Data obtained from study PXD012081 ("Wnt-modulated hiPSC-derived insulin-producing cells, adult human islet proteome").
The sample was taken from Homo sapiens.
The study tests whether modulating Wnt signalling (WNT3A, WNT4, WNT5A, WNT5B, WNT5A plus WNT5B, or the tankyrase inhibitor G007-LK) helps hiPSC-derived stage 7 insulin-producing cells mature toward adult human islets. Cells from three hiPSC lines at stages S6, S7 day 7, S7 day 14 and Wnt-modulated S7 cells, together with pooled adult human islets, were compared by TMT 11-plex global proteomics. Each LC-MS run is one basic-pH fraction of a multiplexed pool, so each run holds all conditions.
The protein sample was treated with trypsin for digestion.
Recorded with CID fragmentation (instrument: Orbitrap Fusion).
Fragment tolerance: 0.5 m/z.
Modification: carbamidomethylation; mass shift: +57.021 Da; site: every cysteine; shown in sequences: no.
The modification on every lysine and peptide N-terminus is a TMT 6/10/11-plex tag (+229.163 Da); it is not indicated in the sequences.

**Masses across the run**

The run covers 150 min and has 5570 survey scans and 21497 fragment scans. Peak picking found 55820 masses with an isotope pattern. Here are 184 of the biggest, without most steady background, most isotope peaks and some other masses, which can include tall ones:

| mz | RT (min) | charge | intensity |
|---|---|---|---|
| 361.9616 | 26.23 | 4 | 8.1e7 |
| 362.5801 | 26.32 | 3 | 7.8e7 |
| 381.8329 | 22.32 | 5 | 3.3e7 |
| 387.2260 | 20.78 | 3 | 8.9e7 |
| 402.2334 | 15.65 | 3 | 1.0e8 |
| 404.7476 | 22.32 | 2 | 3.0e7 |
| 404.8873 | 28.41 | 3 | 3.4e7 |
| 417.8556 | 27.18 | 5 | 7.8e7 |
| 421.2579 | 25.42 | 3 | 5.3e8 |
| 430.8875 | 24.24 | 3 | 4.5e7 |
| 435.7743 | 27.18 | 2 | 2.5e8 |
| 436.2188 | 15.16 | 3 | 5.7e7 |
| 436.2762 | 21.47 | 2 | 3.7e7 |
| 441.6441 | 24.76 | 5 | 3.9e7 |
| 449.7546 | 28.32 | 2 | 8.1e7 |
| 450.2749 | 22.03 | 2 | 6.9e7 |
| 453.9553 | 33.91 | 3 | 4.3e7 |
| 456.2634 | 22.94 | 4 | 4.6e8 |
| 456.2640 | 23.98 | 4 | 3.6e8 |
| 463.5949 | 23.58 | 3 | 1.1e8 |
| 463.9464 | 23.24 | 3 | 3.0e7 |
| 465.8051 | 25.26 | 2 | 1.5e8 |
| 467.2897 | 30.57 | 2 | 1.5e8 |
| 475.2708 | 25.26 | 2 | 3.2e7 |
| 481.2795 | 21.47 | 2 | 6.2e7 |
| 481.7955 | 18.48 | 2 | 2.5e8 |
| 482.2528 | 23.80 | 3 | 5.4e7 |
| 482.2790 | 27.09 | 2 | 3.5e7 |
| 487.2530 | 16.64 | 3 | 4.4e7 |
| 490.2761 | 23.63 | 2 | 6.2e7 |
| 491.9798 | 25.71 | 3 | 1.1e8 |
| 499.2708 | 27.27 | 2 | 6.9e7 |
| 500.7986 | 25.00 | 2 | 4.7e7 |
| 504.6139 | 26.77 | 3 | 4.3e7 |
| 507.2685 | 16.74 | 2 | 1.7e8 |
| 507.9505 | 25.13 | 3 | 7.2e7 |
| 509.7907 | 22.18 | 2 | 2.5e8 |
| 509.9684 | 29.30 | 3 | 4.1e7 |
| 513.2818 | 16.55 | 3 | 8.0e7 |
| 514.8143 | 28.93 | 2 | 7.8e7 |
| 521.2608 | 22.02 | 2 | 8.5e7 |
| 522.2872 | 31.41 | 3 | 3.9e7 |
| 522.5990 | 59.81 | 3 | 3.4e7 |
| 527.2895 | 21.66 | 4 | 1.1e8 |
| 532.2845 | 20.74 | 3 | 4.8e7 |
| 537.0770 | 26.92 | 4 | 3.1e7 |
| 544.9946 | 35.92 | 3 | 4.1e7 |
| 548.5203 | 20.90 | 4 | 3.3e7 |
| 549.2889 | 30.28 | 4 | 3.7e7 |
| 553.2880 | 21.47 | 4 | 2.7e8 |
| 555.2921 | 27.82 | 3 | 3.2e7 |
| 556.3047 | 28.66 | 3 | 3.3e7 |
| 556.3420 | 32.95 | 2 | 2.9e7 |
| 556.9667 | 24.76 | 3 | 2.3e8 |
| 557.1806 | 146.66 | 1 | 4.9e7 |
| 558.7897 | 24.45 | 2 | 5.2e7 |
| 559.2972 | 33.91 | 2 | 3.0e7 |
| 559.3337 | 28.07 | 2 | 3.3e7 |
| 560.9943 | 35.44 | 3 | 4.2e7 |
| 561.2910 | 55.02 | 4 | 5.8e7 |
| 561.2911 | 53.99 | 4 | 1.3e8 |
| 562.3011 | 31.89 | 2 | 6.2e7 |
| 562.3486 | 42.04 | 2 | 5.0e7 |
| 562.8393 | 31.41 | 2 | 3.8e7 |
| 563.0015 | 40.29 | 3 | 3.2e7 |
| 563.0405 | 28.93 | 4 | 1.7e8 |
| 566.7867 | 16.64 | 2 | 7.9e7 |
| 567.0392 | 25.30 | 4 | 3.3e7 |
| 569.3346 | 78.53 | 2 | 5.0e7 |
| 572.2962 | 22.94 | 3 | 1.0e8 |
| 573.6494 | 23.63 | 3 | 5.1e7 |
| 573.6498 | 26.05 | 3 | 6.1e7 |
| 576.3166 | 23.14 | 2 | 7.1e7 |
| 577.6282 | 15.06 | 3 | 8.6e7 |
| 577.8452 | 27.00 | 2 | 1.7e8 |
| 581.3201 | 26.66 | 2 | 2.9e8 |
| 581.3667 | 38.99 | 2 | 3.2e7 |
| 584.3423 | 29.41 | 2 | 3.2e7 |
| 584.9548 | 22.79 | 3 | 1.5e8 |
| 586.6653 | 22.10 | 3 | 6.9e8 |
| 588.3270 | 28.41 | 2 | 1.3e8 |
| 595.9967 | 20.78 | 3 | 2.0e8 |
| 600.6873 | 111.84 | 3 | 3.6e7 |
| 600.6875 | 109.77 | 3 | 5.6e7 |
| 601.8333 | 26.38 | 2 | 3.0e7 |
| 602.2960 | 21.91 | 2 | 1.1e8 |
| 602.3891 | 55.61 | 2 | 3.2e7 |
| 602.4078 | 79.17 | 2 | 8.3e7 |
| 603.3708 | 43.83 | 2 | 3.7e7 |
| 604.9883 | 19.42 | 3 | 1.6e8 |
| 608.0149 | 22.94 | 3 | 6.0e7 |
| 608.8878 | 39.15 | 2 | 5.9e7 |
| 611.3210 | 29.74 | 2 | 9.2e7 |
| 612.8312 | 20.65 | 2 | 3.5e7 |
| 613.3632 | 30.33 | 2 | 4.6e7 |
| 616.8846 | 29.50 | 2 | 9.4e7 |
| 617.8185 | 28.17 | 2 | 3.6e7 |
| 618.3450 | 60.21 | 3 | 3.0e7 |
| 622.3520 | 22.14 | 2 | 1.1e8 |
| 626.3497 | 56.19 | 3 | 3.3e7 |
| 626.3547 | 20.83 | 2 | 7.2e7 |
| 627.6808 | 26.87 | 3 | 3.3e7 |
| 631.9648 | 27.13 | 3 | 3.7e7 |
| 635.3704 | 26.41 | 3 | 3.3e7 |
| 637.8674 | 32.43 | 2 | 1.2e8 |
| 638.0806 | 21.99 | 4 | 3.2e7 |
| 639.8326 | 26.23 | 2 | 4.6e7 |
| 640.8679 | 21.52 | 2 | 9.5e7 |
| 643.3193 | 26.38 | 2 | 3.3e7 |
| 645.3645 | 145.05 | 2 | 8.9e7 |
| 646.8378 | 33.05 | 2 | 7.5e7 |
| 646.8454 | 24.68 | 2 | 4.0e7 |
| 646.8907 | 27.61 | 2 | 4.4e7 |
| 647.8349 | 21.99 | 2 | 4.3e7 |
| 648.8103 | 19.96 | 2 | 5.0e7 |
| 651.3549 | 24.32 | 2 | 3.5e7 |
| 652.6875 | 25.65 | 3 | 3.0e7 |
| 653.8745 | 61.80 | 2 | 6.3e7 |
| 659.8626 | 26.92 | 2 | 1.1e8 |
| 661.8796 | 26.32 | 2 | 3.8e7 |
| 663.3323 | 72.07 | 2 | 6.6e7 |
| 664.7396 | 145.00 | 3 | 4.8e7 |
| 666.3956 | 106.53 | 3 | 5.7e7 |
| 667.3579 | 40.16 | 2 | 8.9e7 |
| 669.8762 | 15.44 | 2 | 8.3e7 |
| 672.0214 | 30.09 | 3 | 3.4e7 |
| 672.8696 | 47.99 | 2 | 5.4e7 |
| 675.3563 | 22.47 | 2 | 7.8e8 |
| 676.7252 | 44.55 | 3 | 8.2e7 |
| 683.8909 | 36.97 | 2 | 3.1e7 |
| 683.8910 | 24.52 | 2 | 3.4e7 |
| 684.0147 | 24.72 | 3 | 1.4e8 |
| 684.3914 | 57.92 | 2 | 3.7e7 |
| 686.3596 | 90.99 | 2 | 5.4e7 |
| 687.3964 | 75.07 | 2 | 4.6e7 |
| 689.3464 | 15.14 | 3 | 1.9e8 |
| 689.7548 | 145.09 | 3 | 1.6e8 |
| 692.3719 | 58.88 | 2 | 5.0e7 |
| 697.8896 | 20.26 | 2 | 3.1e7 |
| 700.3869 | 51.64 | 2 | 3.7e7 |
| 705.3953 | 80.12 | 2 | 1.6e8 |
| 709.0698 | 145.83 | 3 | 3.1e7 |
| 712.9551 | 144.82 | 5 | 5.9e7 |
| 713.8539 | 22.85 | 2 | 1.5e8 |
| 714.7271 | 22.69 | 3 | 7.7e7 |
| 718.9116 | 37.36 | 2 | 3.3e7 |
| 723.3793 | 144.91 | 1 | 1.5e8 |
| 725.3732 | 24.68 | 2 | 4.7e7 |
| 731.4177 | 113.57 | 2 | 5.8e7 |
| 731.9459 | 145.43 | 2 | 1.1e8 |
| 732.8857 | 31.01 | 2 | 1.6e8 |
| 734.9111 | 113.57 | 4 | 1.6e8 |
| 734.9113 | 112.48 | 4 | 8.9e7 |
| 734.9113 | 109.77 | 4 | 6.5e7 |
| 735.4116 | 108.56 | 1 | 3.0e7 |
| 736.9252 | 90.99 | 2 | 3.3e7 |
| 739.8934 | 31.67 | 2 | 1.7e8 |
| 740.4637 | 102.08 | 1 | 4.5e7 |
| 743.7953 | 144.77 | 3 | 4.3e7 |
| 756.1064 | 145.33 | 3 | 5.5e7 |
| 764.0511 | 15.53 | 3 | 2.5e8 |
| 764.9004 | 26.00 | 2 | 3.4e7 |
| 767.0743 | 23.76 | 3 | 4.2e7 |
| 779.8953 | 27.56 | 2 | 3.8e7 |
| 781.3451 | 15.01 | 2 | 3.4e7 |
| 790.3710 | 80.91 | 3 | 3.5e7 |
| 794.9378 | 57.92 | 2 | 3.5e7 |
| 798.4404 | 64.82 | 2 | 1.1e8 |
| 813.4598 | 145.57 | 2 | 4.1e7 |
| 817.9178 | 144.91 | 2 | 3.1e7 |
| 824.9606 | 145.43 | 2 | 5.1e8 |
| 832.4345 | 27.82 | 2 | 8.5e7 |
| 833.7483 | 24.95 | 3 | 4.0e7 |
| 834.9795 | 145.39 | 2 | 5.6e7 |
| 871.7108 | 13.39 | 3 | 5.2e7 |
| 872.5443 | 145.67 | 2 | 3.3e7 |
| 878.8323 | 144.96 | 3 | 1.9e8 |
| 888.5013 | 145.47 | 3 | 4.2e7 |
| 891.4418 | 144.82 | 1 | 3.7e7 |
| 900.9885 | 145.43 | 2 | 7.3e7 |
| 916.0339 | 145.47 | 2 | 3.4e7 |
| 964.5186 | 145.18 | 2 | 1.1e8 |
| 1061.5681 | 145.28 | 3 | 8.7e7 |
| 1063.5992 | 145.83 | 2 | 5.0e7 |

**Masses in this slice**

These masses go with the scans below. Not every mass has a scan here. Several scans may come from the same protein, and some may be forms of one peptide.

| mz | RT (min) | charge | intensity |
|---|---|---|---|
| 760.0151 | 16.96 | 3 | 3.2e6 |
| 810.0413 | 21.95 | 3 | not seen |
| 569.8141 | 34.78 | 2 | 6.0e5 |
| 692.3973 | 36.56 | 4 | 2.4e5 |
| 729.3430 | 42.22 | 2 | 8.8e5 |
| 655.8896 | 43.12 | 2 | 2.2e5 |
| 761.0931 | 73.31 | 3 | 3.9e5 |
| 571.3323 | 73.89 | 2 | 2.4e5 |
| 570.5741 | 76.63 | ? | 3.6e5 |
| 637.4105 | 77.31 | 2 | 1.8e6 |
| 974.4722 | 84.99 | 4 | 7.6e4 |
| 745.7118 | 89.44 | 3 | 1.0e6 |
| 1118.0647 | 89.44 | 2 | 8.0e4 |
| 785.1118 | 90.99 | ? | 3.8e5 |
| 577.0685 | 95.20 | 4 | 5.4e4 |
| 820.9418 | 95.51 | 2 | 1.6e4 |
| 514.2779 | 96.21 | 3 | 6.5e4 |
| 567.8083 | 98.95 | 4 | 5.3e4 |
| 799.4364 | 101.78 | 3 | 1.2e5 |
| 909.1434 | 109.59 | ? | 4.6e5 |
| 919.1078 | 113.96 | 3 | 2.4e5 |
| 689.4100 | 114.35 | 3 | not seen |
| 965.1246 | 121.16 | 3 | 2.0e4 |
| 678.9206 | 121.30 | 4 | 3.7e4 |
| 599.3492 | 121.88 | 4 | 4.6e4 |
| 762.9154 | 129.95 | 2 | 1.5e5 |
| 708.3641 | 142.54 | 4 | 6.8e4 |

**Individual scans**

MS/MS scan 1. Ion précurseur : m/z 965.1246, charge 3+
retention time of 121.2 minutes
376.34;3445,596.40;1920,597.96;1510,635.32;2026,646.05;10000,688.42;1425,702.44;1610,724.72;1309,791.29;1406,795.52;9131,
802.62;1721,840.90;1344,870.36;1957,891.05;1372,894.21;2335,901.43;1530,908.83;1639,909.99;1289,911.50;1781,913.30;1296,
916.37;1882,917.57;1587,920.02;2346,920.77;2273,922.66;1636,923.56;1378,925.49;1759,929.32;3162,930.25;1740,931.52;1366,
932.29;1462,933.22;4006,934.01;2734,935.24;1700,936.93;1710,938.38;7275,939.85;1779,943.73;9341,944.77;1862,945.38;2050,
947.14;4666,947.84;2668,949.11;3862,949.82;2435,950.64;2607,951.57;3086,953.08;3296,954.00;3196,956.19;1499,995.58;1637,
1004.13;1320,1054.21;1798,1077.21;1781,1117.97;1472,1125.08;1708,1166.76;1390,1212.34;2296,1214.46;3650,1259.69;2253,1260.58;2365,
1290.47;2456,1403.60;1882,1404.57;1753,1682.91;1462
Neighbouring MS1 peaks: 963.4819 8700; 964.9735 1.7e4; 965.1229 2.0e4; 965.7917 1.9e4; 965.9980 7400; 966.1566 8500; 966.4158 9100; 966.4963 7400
Leading candidate: QCLCSAQNVIDYGTCVCCVK (prob. 0.99)
Protein: Protein sprouty homolog 2 (SPRY2, O43597)
What each peak is: y4 at 795.52; b6 at 949.11; y1 at 376.34; b9 at 1290.47; y5 at 894.21; y8 at 1212.34; b14 2+ at 920.77; b19 2+ or y19-H2O 2+ at 1259.69; y3 at 635.32; b13 2+ at 870.36; b10 at 1403.60; y6 at 1054.21; b14-H2O 2+ at 911.50; b7 at 1077.21; b10 iso1 at 1404.57; y11 2+ at 802.62; y13 2+ at 908.83; b10 2+ at 702.44; b6-NH3 at 932.29; y9 2+ at 688.42; b4 at 791.29

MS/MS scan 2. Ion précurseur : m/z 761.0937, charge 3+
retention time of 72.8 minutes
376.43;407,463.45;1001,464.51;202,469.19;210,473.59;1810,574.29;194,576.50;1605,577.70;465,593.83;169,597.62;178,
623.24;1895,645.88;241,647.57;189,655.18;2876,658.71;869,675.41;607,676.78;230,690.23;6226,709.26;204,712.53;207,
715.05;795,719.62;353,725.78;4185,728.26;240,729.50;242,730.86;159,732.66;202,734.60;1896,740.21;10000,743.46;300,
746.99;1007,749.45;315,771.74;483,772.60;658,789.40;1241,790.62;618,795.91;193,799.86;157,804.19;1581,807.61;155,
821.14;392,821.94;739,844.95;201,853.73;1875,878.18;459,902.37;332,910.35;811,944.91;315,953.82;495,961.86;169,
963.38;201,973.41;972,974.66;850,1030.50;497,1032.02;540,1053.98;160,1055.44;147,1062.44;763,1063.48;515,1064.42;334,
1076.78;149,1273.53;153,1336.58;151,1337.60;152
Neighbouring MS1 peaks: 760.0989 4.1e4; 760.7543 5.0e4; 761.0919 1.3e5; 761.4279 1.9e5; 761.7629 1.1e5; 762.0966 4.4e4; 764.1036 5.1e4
Leading candidate: ENKDTM(+15.99)DAINVLSK (prob. 0.99)
Protein: Pseudouridylate synthase 7 homolog (PUS7, Q96PZ0)
What each peak is: b8 2+ at 690.23; b7 2+ at 655.18; b11 2+ at 853.73; b4 2+ at 473.59; y3 at 576.50; b10 2+ at 804.19; y5 at 789.40; b9 2+ at 746.99; y2 at 463.45; y7 at 973.41; b12 2+ at 910.35; y5-NH3 at 772.60; y4 at 675.41; y3 iso1 at 577.70; y1 at 376.43; b7-H2O 2+ at 645.88; y2 iso1 at 464.51

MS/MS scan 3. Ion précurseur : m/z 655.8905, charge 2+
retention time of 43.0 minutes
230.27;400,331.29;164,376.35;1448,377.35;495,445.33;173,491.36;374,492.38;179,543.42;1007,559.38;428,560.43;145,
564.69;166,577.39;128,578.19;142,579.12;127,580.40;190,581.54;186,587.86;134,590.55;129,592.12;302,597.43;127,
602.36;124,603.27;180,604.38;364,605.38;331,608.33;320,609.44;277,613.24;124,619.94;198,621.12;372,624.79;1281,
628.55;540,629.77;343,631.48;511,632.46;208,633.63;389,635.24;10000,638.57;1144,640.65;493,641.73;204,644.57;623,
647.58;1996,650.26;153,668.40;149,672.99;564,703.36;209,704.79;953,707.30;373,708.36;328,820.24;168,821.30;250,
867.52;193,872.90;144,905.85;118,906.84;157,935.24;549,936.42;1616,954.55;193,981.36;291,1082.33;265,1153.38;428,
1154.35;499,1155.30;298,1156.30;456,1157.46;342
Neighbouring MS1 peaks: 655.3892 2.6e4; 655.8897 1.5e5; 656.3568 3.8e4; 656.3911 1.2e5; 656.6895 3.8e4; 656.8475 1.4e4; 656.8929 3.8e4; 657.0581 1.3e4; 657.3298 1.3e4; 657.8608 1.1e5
Leading candidate: TNYVIDK (prob. 0.90)
Protein: Protein O-mannosyl-transferase TMEM260 (TMEM260, Q9NX78)
What each peak is: y1 at 376.35; y1 iso1 at 377.35; y2 at 491.36; b4 at 707.30; y3 at 604.38; b3 at 608.33; y4 at 703.36

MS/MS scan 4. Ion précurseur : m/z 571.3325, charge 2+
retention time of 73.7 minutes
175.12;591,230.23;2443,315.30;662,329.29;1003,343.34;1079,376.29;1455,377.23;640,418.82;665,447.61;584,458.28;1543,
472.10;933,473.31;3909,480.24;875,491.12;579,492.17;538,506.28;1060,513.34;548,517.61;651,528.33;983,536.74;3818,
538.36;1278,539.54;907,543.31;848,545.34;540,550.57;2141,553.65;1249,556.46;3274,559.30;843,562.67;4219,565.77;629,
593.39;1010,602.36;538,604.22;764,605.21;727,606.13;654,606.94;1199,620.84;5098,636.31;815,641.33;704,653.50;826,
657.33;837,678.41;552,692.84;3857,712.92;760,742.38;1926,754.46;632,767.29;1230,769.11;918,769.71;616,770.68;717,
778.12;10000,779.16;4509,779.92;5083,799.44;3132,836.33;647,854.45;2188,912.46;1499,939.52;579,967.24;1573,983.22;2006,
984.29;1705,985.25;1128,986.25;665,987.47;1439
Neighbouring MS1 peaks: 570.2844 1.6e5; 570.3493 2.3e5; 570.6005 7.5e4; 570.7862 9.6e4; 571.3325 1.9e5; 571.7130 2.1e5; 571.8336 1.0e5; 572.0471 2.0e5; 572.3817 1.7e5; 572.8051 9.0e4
Leading candidate: LYFNSLR (prob. 0.90)
Protein: [Pyruvate dehydrogenase [acetyl-transferring]]-phosphatase 1, mitochondrial (PDP1, Q9P0J1)
What each peak is: parent-H2O 2+ at 562.67; y6 at 799.44; b5 at 854.45; b4 at 767.29; b1 at 343.34; b2 at 506.28; y4-NH3 at 472.10; b3 at 653.50; y5 at 636.31; a1 at 315.30; b5-H2O at 836.33; y1 at 175.12; a6 at 939.52

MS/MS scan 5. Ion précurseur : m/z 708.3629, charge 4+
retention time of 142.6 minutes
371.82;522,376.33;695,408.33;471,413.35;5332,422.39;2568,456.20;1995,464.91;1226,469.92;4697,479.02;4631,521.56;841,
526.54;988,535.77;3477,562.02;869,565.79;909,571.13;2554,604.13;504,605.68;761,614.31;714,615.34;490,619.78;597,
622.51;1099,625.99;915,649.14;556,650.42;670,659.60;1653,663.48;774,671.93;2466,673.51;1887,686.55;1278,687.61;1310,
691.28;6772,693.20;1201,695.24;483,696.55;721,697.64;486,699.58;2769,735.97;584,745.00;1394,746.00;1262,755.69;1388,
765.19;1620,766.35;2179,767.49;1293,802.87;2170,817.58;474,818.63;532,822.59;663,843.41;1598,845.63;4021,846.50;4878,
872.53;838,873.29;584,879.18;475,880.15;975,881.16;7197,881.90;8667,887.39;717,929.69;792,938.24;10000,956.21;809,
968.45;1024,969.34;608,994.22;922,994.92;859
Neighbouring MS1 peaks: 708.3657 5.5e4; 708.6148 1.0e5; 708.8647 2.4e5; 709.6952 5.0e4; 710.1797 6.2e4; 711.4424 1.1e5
Leading candidate: HTCGGTLIASNFVLTAAHCISNTR (prob. 0.90)
Protein: Chymotrypsin-C (CTRC, Q99895)
What each peak is: y17 2+ at 938.24; y16 2+ at 881.90; b7 2+ at 479.02; y15 2+ at 845.63; b8 2+ or y14 3+ at 535.77; b6 2+ at 422.39; b9 2+ at 571.13; y12 2+ at 671.93; y14 2+ at 802.87; b6 at 843.41; b12 2+ at 745.00; y11 2+ at 622.51; y17 3+ at 625.99; y10 2+ at 565.79; y18 2+ at 994.92; y7 at 887.39; b10 2+ at 614.31; b5 2+ at 371.82

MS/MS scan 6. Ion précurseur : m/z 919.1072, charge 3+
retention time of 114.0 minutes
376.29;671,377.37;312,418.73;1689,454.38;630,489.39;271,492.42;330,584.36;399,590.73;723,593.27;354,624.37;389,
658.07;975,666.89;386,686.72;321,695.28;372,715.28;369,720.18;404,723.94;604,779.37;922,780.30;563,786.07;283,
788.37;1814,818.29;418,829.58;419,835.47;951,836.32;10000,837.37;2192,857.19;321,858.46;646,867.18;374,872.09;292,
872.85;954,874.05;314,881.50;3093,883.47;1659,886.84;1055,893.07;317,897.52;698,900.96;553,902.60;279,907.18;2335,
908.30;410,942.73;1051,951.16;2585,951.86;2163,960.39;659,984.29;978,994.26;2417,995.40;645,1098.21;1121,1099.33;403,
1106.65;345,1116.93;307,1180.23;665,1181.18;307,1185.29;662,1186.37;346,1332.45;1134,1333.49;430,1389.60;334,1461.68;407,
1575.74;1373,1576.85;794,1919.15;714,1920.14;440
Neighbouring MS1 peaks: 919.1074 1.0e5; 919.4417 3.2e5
Leading candidate: YVNNYTNSFGGEWSAPDTM(+15.99)K (prob. 0.99)
Protein: Tripartite motif-containing protein 29 (TRIM29, Q14134)
What each peak is: y5 at 836.32; b13 2+ at 881.50; b15-H2O 2+ at 951.16; y7 at 994.26; y6 at 907.18; y5 iso1 at 837.37; b12 2+ at 788.37; y5 2+ at 418.73; b5 at 883.47; b12 at 1575.74; b9 at 1332.45; b7 at 1098.21; y14 2+ at 886.84; b6 at 984.29; b13-H2O 2+ or b13-NH3 2+ at 872.85; b12-H2O 2+ at 779.37; b12 iso1 at 1576.85; y8 2+ at 590.73; y1 at 376.29; y8 at 1180.23; b8 at 1185.29; b15 2+ at 960.39; y7 iso1 at 995.40; b11 2+ at 723.94; b9 iso1 at 1333.49; y5-H2O at 818.29; y6 iso1 at 908.30; b4 at 720.18; b7 iso1 at 1099.33; y3 at 624.37; b10 2+ at 695.28; b8 iso1 at 1186.37; b10 at 1389.60; y8 iso1 at 1181.18; b18 2+ at 1116.93

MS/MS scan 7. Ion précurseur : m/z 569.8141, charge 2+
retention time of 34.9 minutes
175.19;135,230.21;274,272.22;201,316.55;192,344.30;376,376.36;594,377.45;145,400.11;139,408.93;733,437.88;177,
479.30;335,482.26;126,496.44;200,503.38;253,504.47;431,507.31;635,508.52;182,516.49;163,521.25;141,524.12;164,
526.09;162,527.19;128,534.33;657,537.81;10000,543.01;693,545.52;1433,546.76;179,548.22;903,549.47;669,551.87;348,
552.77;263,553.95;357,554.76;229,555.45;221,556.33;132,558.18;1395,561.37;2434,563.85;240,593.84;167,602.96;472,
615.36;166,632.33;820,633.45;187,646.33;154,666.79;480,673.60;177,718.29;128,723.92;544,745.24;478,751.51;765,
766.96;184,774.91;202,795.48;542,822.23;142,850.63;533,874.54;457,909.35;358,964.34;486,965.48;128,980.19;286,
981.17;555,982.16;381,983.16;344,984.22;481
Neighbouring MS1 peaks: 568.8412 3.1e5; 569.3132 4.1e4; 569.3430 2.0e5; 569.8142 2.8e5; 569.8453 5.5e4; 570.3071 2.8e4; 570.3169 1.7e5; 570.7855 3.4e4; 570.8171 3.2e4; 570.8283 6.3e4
Leading candidate: NYPFVNR (prob. 0.98)
Protein: Telomeric repeat-binding factor 2 (TERF2, Q15554)
What each peak is: y5 at 632.33; b4 at 751.51; b2 at 507.31; y6 at 795.48; b5 at 850.63; b1 at 344.30; a2 at 479.30; y2-NH3 at 272.22; y5 iso1 at 633.45

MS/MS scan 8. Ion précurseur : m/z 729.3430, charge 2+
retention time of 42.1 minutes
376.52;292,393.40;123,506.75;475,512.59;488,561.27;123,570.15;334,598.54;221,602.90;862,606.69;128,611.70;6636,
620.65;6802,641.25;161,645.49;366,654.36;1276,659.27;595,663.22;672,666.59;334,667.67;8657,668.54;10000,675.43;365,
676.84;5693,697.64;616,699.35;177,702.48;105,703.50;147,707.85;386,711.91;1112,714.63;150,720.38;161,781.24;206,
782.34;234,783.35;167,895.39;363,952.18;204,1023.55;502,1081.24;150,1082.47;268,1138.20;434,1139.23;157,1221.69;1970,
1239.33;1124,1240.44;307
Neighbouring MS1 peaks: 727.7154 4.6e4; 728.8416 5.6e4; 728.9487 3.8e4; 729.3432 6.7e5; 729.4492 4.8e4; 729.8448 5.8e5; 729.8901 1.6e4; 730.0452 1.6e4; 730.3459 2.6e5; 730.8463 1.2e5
Leading candidate: YICDNQDTIS (prob. 0.99)
Protein: Albumin (ALB, P02769, Bos taurus), a common contaminant
What each peak is: b8-H2O at 1221.69; b8 at 1239.33; y6-H2O at 659.27; b6 at 1023.55; b5 at 895.39; b8 iso1 at 1240.44; b4 at 781.24; y8 at 952.18

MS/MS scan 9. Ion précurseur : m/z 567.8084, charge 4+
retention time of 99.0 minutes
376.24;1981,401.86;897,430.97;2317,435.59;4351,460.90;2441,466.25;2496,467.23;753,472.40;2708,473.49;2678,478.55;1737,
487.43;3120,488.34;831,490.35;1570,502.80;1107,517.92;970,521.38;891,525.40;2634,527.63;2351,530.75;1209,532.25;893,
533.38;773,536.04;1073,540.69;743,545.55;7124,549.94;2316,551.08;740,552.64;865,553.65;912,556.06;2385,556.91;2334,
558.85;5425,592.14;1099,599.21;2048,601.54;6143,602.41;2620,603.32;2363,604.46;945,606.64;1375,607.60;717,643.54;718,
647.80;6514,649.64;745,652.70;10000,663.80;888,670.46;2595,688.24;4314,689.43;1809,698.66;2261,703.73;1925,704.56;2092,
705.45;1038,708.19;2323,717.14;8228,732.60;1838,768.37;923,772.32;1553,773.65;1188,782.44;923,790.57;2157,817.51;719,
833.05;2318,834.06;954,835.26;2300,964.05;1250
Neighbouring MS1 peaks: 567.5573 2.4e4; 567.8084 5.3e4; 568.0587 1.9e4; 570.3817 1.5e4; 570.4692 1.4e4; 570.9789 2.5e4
Leading candidate: LEESFETLKEHYQR picked at isotope +1 (prob. 0.99)
Protein: Transmembrane and coiled-coil domains protein 1 (TMCC1, O94876)
What each peak is: y8 2+ at 652.70; y9 2+ at 717.14; y6 2+ at 545.55; b3 or b11 3+ at 601.54; y8 3+ at 435.59; b4 at 688.24; b2 at 472.40; y3 at 466.25; b10 2+ at 833.05; y10 2+ at 790.57; b4 iso1 at 689.43; b9 2+ at 768.37; y3 iso1 at 467.23; b5-H2O at 817.51; y8-H2O 2+ at 643.54

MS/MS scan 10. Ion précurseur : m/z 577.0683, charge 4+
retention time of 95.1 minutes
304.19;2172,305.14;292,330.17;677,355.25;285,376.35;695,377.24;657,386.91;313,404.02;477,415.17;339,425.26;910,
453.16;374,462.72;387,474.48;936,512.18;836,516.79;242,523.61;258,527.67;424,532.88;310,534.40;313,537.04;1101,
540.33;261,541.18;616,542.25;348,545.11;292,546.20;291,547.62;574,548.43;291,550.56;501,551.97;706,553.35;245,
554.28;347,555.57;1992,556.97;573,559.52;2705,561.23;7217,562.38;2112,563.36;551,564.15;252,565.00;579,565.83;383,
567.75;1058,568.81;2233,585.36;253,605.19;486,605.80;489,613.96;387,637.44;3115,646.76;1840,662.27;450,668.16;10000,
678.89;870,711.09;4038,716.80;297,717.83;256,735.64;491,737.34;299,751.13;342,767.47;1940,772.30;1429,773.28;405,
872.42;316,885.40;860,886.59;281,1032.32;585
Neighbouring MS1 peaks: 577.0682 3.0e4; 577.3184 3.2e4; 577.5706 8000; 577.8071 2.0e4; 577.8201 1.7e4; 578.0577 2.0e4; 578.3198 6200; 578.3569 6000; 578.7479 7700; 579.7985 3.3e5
Leading candidate: QGFPIIFHGVM(+15.99)GKDER (prob. 0.99)
Protein: Helicase MOV-10 (MOV10, Q9HCE1)
What each peak is: b14 3+ at 668.16; y10 2+ or b15 3+ at 711.09; y9 2+ at 637.44; y8 2+ at 568.81; y2 at 304.19; y11 2+ at 767.47; b5 at 772.30; y10 3+ at 474.48; y9 3+ at 425.26; b6 at 885.40; y11 3+ at 512.18; b5 iso1 at 773.28; b2 at 415.17; y13 2+ at 872.42; b6 iso1 at 886.59; b8 2+ at 585.36

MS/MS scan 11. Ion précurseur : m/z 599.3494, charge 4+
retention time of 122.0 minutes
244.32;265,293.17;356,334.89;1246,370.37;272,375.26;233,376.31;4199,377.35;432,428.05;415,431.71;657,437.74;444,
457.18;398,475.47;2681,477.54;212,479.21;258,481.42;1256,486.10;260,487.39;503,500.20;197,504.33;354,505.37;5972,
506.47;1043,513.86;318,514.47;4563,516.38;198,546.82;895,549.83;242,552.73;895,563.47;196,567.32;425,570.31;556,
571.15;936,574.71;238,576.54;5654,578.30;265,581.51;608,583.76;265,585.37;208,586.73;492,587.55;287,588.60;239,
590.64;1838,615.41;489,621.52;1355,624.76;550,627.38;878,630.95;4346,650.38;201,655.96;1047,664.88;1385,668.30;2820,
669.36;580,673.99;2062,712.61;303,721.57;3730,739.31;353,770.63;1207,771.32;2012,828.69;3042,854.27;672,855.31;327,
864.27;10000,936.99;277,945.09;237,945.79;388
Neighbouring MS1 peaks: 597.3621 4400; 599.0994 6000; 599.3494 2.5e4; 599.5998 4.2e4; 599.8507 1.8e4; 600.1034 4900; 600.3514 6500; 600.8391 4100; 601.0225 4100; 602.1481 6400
Leading candidate: VLPDKETSLVDAYEK (prob. 0.99)
Protein: Dihydropyrimidinase-related protein 5 (DPYSL5, Q9BPU6)
What each peak is: b12 2+ at 864.27; y2 at 505.37; y1 at 376.31; b9 2+ at 721.57; b11 2+ at 828.69; y3 at 668.30; b10 2+ at 771.32; b8 2+ at 664.88; b7 2+ at 621.52; y3 2+ at 334.89; b8-H2O 2+ at 655.96; b6 2+ at 571.15; y3 iso1 at 669.36; y2-H2O at 487.39; y1 iso1 at 377.35; y4 at 739.31; y3-H2O at 650.38

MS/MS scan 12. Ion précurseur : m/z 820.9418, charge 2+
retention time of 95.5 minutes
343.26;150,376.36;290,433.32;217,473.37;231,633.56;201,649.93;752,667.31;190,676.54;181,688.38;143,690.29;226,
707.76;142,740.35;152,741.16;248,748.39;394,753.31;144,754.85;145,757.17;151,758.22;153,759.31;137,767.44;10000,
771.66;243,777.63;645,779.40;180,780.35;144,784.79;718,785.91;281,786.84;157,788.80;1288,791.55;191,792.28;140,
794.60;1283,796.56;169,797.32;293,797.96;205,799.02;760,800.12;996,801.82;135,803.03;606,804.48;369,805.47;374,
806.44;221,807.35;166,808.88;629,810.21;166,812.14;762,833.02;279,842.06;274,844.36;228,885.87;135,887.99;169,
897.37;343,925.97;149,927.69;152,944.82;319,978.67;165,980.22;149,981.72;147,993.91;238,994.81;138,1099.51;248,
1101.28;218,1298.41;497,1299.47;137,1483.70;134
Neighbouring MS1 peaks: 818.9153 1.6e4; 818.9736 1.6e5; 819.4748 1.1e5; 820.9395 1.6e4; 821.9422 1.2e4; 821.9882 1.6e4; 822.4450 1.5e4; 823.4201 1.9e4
Leading candidate: TELSPSEEYK (prob. 0.90)
Protein: E3 ubiquitin-protein ligase CCNB1IP1 (CCNB1IP1, Q9NPC3)
What each peak is: parent-H2O 2+ at 812.14; y4 at 797.32; y1 at 376.36; b6 at 844.36

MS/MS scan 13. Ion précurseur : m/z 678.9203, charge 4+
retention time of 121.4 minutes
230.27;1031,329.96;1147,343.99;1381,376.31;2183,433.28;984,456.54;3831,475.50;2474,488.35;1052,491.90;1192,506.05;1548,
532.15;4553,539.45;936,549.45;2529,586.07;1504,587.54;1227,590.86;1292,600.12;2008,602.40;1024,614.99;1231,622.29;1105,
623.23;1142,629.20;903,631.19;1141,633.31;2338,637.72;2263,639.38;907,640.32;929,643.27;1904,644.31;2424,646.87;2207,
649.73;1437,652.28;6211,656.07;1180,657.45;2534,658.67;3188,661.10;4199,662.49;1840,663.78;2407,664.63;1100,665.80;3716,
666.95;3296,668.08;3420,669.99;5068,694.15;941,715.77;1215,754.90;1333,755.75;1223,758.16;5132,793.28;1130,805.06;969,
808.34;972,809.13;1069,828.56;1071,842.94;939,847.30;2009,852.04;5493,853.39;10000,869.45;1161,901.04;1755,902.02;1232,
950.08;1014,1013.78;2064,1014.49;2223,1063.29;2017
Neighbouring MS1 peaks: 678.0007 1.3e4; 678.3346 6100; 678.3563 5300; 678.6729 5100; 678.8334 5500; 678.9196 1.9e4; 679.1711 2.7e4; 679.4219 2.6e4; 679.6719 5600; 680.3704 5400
Leading candidate: KVPQVSTPTLVEVSRSLGK (prob. 0.99)
Protein: Albumin (ALB, P02769, Bos taurus), a common contaminant
What each peak is: y14 2+ at 852.04; y12 2+ at 758.16; b4 2+ at 456.54; a2 or y10 2+ at 658.67; b6 2+ at 549.45; y16 3+ at 644.31; y4 at 633.31; y17 2+ at 1014.49; y1 at 376.31; b7 2+ at 600.12; b5 2+ or y12 3+ at 506.05; b2 2+ at 343.99; b1 at 587.54; b12 2+ at 869.45; y9 2+ at 602.40; y2 at 433.28; y13 2+ at 808.34; b11 2+ at 805.06

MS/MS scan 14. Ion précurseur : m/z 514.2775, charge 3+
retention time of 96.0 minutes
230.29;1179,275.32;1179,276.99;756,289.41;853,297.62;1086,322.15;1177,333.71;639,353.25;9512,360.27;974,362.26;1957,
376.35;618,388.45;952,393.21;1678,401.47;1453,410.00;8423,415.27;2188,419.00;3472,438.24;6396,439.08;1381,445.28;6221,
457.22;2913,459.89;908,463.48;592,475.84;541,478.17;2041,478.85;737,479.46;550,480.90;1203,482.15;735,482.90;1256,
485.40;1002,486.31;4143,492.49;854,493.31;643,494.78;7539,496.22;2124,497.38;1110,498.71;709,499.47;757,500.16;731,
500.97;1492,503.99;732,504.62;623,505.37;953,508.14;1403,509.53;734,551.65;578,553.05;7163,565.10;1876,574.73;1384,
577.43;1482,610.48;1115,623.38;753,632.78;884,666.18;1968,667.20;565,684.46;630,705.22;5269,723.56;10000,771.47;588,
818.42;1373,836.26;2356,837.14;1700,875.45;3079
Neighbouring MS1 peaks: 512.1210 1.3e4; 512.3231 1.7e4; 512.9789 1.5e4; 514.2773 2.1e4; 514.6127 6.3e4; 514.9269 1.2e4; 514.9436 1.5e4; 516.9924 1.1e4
Leading candidate: TM(+15.99)VQLGICAFR (prob. 0.99)
Protein: Eukaryotic translation initiation factor 3 subunit C-like protein (EIF3CL, B5ME19) (or a close relative)
What each peak is: b5 2+ at 410.00; b7 2+ at 494.78; y4 at 553.05; b6 2+ at 438.24; b4 at 705.22; y7 2+ at 419.00; b6 at 875.45; y7 at 836.26; b2 at 478.17; y5 at 666.18; y6 2+ at 362.26; y3 at 393.21; b3 at 577.43; b8 2+ at 574.73; b5 at 818.42; y8 2+ at 482.90; y2 at 322.15; b9 2+ at 610.48; y5 2+ at 333.71; y5 iso1 at 667.20

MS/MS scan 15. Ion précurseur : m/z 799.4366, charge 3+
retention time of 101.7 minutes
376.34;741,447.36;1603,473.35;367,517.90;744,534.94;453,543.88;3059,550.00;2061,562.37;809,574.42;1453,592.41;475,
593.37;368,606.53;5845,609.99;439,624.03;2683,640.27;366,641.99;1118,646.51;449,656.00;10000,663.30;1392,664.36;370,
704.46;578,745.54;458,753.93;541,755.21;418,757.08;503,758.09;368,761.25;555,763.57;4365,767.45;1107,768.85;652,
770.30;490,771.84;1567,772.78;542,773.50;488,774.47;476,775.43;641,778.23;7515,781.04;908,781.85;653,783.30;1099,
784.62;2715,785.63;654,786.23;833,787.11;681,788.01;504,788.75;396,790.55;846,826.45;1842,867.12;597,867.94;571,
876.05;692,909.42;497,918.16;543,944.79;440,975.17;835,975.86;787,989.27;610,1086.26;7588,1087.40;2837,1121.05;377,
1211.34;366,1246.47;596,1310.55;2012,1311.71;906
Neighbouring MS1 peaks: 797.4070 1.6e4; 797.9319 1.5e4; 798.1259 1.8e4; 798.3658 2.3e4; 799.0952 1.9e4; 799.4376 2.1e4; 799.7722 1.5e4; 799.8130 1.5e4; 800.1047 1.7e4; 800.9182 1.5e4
Leading candidate: RM(+15.99)LPPEELVPYYTDAK (prob. 0.99)
Protein: Large ribosomal subunit protein uL15m (MRPL15, Q9P015)
What each peak is: b9 2+ at 656.00; y7 at 1086.26; b8 2+ at 606.53; y7 2+ at 543.88; y7 iso1 at 1087.40; b7 2+ at 550.00; b9 at 1310.55; y5 at 826.45; y2 at 447.36; y4 at 663.30; b9 iso1 at 1311.71; b11 2+ at 786.23; y3 at 562.37; y1 at 376.34; y13 2+ at 876.05; b10 2+ at 704.46; b13 2+ at 918.16; y4 iso1 at 664.36

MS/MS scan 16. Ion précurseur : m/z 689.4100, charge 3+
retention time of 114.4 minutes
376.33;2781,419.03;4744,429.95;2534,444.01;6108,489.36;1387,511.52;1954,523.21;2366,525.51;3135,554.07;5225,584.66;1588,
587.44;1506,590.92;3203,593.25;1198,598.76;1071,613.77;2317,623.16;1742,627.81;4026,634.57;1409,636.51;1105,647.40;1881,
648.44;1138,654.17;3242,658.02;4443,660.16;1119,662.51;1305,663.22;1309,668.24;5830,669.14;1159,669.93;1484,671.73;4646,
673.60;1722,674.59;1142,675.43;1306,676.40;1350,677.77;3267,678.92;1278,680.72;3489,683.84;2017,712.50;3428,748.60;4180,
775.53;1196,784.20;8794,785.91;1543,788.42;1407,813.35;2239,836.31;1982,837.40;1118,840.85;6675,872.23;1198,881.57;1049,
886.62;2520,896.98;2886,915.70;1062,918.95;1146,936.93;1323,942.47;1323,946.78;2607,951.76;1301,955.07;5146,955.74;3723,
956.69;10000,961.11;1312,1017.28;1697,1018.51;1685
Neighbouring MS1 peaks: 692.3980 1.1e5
Leading candidate: KLGEYGFQNALIVR (prob. 0.99)
Protein: Albumin (ALB, P02769, Bos taurus), a common contaminant
What each peak is: b10 2+ at 784.20; b11 2+ at 840.85; b4 2+ at 444.01; b6 2+ at 554.07; b9 2+ at 748.60; b7 2+ at 627.81; y10 2+ at 590.92; b5 2+ at 525.51; b12 2+ at 896.98; b13 2+ at 946.78; b4 at 886.62; y7 at 813.35; b1 at 587.44

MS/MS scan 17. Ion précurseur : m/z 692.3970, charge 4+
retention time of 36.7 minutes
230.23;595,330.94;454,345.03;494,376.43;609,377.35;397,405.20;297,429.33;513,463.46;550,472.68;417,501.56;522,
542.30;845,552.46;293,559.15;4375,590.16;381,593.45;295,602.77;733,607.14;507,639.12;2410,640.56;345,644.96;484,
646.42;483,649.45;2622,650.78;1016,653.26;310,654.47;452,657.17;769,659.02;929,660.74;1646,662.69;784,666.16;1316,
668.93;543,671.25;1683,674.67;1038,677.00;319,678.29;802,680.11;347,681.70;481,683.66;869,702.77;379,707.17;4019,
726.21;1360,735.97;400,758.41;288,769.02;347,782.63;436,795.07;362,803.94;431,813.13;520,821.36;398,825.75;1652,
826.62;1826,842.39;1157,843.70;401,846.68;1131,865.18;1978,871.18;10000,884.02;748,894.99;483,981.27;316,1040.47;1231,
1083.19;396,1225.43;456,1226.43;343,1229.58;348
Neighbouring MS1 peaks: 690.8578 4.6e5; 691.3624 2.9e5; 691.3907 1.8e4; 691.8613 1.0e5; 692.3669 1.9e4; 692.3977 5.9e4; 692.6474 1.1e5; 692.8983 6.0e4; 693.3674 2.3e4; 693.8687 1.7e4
Leading candidate: TKPSEDSLSGQKGDSVSK (prob. 0.99)
Protein: RNA-binding protein FXR2 (FXR2, P51116)
What each peak is: b6 2+ at 559.15; b14 3+ at 707.17; y4 at 649.45; y12 2+ at 825.75; y10 2+ at 726.21; y16 2+ at 1040.47; b8 2+ at 659.02; y1 at 376.43; y2 at 463.46; y11 2+ at 782.63; y6 at 821.36; b11 2+ at 795.07

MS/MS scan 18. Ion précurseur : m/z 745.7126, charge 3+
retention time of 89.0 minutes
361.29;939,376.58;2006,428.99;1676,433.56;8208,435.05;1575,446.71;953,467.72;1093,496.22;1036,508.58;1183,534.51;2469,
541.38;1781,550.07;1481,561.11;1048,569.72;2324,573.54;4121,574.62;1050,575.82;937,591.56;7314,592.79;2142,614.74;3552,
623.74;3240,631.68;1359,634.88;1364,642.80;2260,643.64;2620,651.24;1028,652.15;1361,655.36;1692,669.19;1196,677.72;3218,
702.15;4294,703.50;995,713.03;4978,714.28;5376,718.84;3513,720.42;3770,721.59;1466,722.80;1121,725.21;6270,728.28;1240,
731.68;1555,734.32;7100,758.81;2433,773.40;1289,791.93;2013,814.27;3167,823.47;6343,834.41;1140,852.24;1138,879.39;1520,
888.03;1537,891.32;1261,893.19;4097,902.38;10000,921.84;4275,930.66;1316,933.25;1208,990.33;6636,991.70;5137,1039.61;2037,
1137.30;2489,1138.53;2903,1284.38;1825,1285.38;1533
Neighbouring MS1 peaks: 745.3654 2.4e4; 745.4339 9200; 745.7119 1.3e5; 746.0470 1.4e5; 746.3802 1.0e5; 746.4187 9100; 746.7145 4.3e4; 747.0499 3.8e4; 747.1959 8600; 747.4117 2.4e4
Leading candidate: VVYENGVFM(+15.99)CAEGTGK (prob. 0.99)
Protein: Dihydropyrimidinase-related protein 5 (DPYSL5, Q9BPU6)
What each peak is: b14 2+ at 902.38; y2 at 433.56; y4 or b3 at 591.56; b14-H2O 2+ at 893.19; y5 or b4 at 720.42; y9 2+ at 623.74; y3 at 534.51; y12 2+ or b11 2+ at 758.81; b8 2+ at 569.72; b9 2+ at 642.80; y1 at 376.58; y8 2+ at 550.07; b15 2+ at 930.66; b5 at 834.41; y5-NH3 or b4-NH3 at 703.50

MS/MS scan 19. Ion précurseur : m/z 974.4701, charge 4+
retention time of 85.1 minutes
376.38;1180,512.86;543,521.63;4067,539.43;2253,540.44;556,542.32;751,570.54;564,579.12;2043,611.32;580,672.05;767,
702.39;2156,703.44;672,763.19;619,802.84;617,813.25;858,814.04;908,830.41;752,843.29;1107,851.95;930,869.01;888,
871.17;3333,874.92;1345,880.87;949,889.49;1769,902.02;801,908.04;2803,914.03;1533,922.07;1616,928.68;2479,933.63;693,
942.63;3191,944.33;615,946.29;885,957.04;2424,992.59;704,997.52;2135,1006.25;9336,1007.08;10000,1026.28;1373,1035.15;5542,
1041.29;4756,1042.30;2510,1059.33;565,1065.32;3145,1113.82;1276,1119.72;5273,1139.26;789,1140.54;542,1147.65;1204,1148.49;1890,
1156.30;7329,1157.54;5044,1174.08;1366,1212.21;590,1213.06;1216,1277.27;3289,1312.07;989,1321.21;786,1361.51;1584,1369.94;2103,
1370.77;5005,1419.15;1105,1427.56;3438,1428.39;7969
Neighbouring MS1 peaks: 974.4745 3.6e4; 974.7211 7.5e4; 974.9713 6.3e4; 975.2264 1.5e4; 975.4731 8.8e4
Leading candidate: QLSQATAAATNHTTDN(+0.98)GVGPEEESVDPNQYYK (prob. 0.35); else Q(+0.98)LSQATAAATNHTTDNGVGPEEESVDPNQYYK (prob. 0.30); else QLSQATAAATN(+0.98)HTTDNGVGPEEESVDPNQYYK (prob. 0.20); else QLSQ(+0.98)ATAAATNHTTDNGVGPEEESVDPNQYYK (prob. 0.10)
Protein: Lysine--tRNA ligase (KARS1, Q15046)
What each peak is under the best match: b18 2+ at 1006.25; y7 at 1156.30; b19 2+ at 1035.15; y6 at 1041.29; b26 2+ at 1427.56; b15 2+ at 871.17; b23 2+ at 1277.27; y6 iso1 at 1042.30; b16 2+ at 928.68; b17 2+ at 957.04; y2 at 539.43; y3 at 702.39; b18-H2O 2+ at 997.52; b25 2+ at 1369.94; b21 2+ at 1148.49; y13 2+ at 914.03; b22 2+ at 1213.06; y1 at 376.38; b26-NH3 2+ or b26-H2O 2+ at 1419.15; b24-NH3 2+ or b24-H2O 2+ at 1312.07; b14 2+ or y4-NH3 at 813.25; y9 2+ at 672.05; y4 at 830.41; y3 iso1 at 703.44; y5 at 944.33; y2 iso1 at 540.44

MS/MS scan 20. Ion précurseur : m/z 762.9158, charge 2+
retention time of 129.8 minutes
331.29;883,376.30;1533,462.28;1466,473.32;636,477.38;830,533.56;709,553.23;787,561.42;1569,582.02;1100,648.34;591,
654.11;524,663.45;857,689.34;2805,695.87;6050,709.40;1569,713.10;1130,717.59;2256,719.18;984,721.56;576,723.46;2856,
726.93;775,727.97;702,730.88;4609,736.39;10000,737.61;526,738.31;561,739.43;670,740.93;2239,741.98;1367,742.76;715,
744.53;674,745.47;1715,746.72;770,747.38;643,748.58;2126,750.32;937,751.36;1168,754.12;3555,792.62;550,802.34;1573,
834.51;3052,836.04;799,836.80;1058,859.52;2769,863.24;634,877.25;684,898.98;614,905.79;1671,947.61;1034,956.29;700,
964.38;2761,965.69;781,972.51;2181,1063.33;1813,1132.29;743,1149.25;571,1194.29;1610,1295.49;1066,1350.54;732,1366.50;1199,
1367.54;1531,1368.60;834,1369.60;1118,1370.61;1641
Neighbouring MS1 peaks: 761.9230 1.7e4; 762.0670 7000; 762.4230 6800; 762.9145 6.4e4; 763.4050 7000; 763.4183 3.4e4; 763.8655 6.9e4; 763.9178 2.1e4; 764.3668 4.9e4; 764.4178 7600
Compared with scan 14, this peptide measures about 15.99 Da lighter. The peaks in common include scan 14's y4. Moved by the same mass: scan 14's b2 to 462.28, b3 to 561.42, b4 to 689.34, b5 to 802.34, b6 to 859.52.
Leading candidate: TMVQLGICAFR (prob. 0.99)
Protein: Eukaryotic translation initiation factor 3 subunit C-like protein (EIF3CL, B5ME19) (or a close relative)
What each peak is: parent-H2O 2+ at 754.12; y6 at 723.46; b4 at 689.34; b6 at 859.52; y8 at 964.38; b7 at 972.51; y9 at 1063.33; b5 at 802.34; b3 at 561.42; b2 at 462.28; b1 at 331.29; y4 at 553.23; b10 at 1350.54; y5-H2O at 648.34

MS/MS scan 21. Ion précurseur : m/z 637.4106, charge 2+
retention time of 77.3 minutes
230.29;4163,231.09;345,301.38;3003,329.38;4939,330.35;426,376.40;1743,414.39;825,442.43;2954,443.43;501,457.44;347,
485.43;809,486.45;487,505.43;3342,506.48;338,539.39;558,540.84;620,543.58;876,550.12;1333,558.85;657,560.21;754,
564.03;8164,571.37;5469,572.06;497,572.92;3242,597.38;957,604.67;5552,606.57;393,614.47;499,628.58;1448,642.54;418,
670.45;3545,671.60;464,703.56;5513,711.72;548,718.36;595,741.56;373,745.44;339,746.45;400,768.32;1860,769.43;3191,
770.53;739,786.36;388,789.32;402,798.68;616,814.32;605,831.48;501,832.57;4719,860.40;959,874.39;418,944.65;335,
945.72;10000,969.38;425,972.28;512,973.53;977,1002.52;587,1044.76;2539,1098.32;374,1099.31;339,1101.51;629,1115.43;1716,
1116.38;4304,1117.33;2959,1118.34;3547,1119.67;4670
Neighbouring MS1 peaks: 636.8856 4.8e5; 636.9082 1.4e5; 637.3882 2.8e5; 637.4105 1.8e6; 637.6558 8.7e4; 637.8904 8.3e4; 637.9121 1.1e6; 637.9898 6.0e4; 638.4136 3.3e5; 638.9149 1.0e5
Leading candidate: VLEVVKE (prob. 0.70); else VIEVVEK (prob. 0.15)
What each peak is under the best match: y6 at 945.72; b6 2+ at 564.03; y3 at 604.67; y4 at 703.56; b3 at 571.37; b1 at 329.38; y5 at 832.57; b4 at 670.45; y2 at 505.43; a1 at 301.38; b2 at 442.43; parent-H2O 2+ at 628.58; a3 at 543.58; a2 at 414.39; b2 iso1 at 443.43; b4 iso1 at 671.60; a4 at 642.54; a5 at 741.56; y2 iso1 at 506.48

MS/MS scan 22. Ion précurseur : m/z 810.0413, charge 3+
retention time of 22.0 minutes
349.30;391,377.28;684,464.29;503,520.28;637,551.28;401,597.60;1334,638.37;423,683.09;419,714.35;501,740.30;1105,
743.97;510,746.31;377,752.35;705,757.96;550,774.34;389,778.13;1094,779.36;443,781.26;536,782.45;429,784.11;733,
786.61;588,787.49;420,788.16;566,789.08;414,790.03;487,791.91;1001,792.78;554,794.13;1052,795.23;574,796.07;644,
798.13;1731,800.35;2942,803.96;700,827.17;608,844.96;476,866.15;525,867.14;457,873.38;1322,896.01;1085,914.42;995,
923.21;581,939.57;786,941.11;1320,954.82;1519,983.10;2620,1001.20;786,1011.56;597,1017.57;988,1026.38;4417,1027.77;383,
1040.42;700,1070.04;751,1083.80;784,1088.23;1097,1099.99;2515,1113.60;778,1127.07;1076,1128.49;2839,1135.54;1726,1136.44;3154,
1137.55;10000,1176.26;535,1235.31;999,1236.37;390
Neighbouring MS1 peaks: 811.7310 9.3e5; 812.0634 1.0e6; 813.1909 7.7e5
Leading candidate: FSSSGGGGGGGRFSSSSGYGGGSSR (prob. 0.99)
Protein: Keratin, type I cytoskeletal 9 (KRT9, P35527) (or a close relative), a common contaminant
What each peak is: y24 2+ at 1026.38; b19 2+ at 954.82; b12 2+ or y21 3+ at 597.60; b18 2+ at 873.38; y8 at 740.30; y12 at 1088.23; y21 2+ at 896.01; b24 2+ at 1127.07; y13 at 1235.31; y11 at 1001.20; b23 2+ at 1083.80; b22 2+ at 1040.42; y9 at 827.17; b9 at 923.21; a7 at 781.26; b8 at 866.15; b14 2+ at 714.35; b17 2+ at 844.96; y7 at 683.09; y13 iso1 at 1236.37

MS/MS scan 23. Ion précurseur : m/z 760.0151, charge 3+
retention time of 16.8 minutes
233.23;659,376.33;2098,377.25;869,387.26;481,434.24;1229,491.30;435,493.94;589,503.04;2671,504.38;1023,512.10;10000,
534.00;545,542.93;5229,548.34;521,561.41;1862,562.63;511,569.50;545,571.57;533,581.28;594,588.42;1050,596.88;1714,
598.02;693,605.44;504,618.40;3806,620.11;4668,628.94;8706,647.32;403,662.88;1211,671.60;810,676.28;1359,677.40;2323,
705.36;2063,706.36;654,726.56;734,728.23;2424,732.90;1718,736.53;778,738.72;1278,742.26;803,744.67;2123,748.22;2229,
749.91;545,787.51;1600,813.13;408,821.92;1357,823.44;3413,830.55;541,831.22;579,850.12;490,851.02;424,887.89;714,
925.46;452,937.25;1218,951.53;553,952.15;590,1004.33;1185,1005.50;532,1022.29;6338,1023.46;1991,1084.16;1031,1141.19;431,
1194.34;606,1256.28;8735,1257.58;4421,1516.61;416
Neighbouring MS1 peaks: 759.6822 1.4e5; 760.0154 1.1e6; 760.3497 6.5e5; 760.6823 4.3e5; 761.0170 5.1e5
Leading candidate: M(+15.99)GGGGAMNM(+31.99)GDPYGSGGQK (prob. 0.45); else M(+15.99)GGGGAM(+31.99)NMGDPYGSGGQK (prob. 0.40)
Protein: Splicing factor, proline- and glutamine-rich (SFPQ, P23246)
What each peak is under the best match: y8 2+ at 512.10; b11 at 1256.28; b11 2+ at 628.94; y8 at 1022.29; b9 2+ at 542.93; b11-H2O 2+ at 620.11; y4 at 618.40; b12 2+ at 677.40; y1 at 376.33; y5 at 705.36; y8 iso1 at 1023.46; y3 at 561.41; b14 2+ at 787.51; b6 at 676.28; b15-H2O 2+ at 821.92; b2 at 434.24; y2 at 504.38; y12 2+ at 736.53; b17 2+ at 887.89; y5 iso1 at 706.36; y18 2+ at 951.53; b13-H2O 2+ at 749.91; y9 2+ at 569.50; b10 2+ at 571.57; b4 at 548.34; b5 at 605.44; y7 at 925.46; b3 at 491.30; b13 at 1516.61

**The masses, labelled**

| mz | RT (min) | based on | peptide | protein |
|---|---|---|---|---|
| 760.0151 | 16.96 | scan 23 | M(+15.99)GGGGAMNM(+31.99)GDPYGSGGQK (site uncertain) | SFPQ |
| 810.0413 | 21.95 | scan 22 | FSSSGGGGGGGRFSSSSGYGGGSSR | KRT9 (or a close relative), a contaminant |
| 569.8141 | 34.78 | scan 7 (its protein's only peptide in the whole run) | NYPFVNR | TERF2 (rests on one peptide) |
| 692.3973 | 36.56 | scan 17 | TKPSEDSLSGQKGDSVSK | FXR2 |
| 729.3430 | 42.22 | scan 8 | YICDNQDTIS | ALB of Bos taurus, a contaminant |
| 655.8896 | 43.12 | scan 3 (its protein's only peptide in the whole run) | TNYVIDK | TMEM260 (rests on one peptide) |
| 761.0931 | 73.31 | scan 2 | ENKDTM(+15.99)DAINVLSK | PUS7 |
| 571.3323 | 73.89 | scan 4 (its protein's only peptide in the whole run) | LYFNSLR | PDP1 (rests on one peptide) |
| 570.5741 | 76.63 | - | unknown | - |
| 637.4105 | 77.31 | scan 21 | VLEVVKE (uncertain) | - |
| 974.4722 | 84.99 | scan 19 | QLSQATAAATNHTTDN(+0.98)GVGPEEESVDPNQYYK (site uncertain) | KARS1 |
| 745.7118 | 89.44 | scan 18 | VVYENGVFM(+15.99)CAEGTGK | DPYSL5 |
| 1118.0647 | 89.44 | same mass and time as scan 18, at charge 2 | VVYENGVFM(+15.99)CAEGTGK | DPYSL5 |
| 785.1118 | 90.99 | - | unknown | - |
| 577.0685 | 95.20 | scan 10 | QGFPIIFHGVM(+15.99)GKDER | MOV10 |
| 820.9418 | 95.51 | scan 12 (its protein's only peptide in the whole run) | TELSPSEEYK | CCNB1IP1 (rests on one peptide) |
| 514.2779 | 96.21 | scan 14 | TM(+15.99)VQLGICAFR | EIF3CL (or a close relative) |
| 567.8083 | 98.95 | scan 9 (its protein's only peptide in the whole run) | LEESFETLKEHYQR picked at isotope +1 | TMCC1 (rests on one peptide) |
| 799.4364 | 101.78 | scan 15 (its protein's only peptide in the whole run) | RM(+15.99)LPPEELVPYYTDAK | MRPL15 (rests on one peptide) |
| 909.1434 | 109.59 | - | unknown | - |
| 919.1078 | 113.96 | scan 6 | YVNNYTNSFGGEWSAPDTM(+15.99)K | TRIM29 |
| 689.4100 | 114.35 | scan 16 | KLGEYGFQNALIVR | ALB of Bos taurus, a contaminant |
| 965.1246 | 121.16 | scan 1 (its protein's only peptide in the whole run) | QCLCSAQNVIDYGTCVCCVK | SPRY2 (rests on one peptide) |
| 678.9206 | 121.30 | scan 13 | KVPQVSTPTLVEVSRSLGK | ALB of Bos taurus, a contaminant |
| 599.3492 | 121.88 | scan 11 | VLPDKETSLVDAYEK | DPYSL5 |
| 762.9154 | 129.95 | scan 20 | TMVQLGICAFR | EIF3CL (or a close relative) |
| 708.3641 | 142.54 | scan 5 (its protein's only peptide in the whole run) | HTCGGTLIASNFVLTAAHCISNTR | CTRC (rests on one peptide) |

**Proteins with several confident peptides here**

- Scans 8, 13 and 16: 3 peptides of Albumin (ALB, P02769, Bos taurus), a common contaminant. These scans cover residues 286-295, 420-433 and 437-455 of its 607 residues.
- Scans 11 and 18: 2 peptides of Dihydropyrimidinase-related protein 5 (DPYSL5, Q9BPU6). These scans cover residues 101-115 and 445-460 of its 564 residues.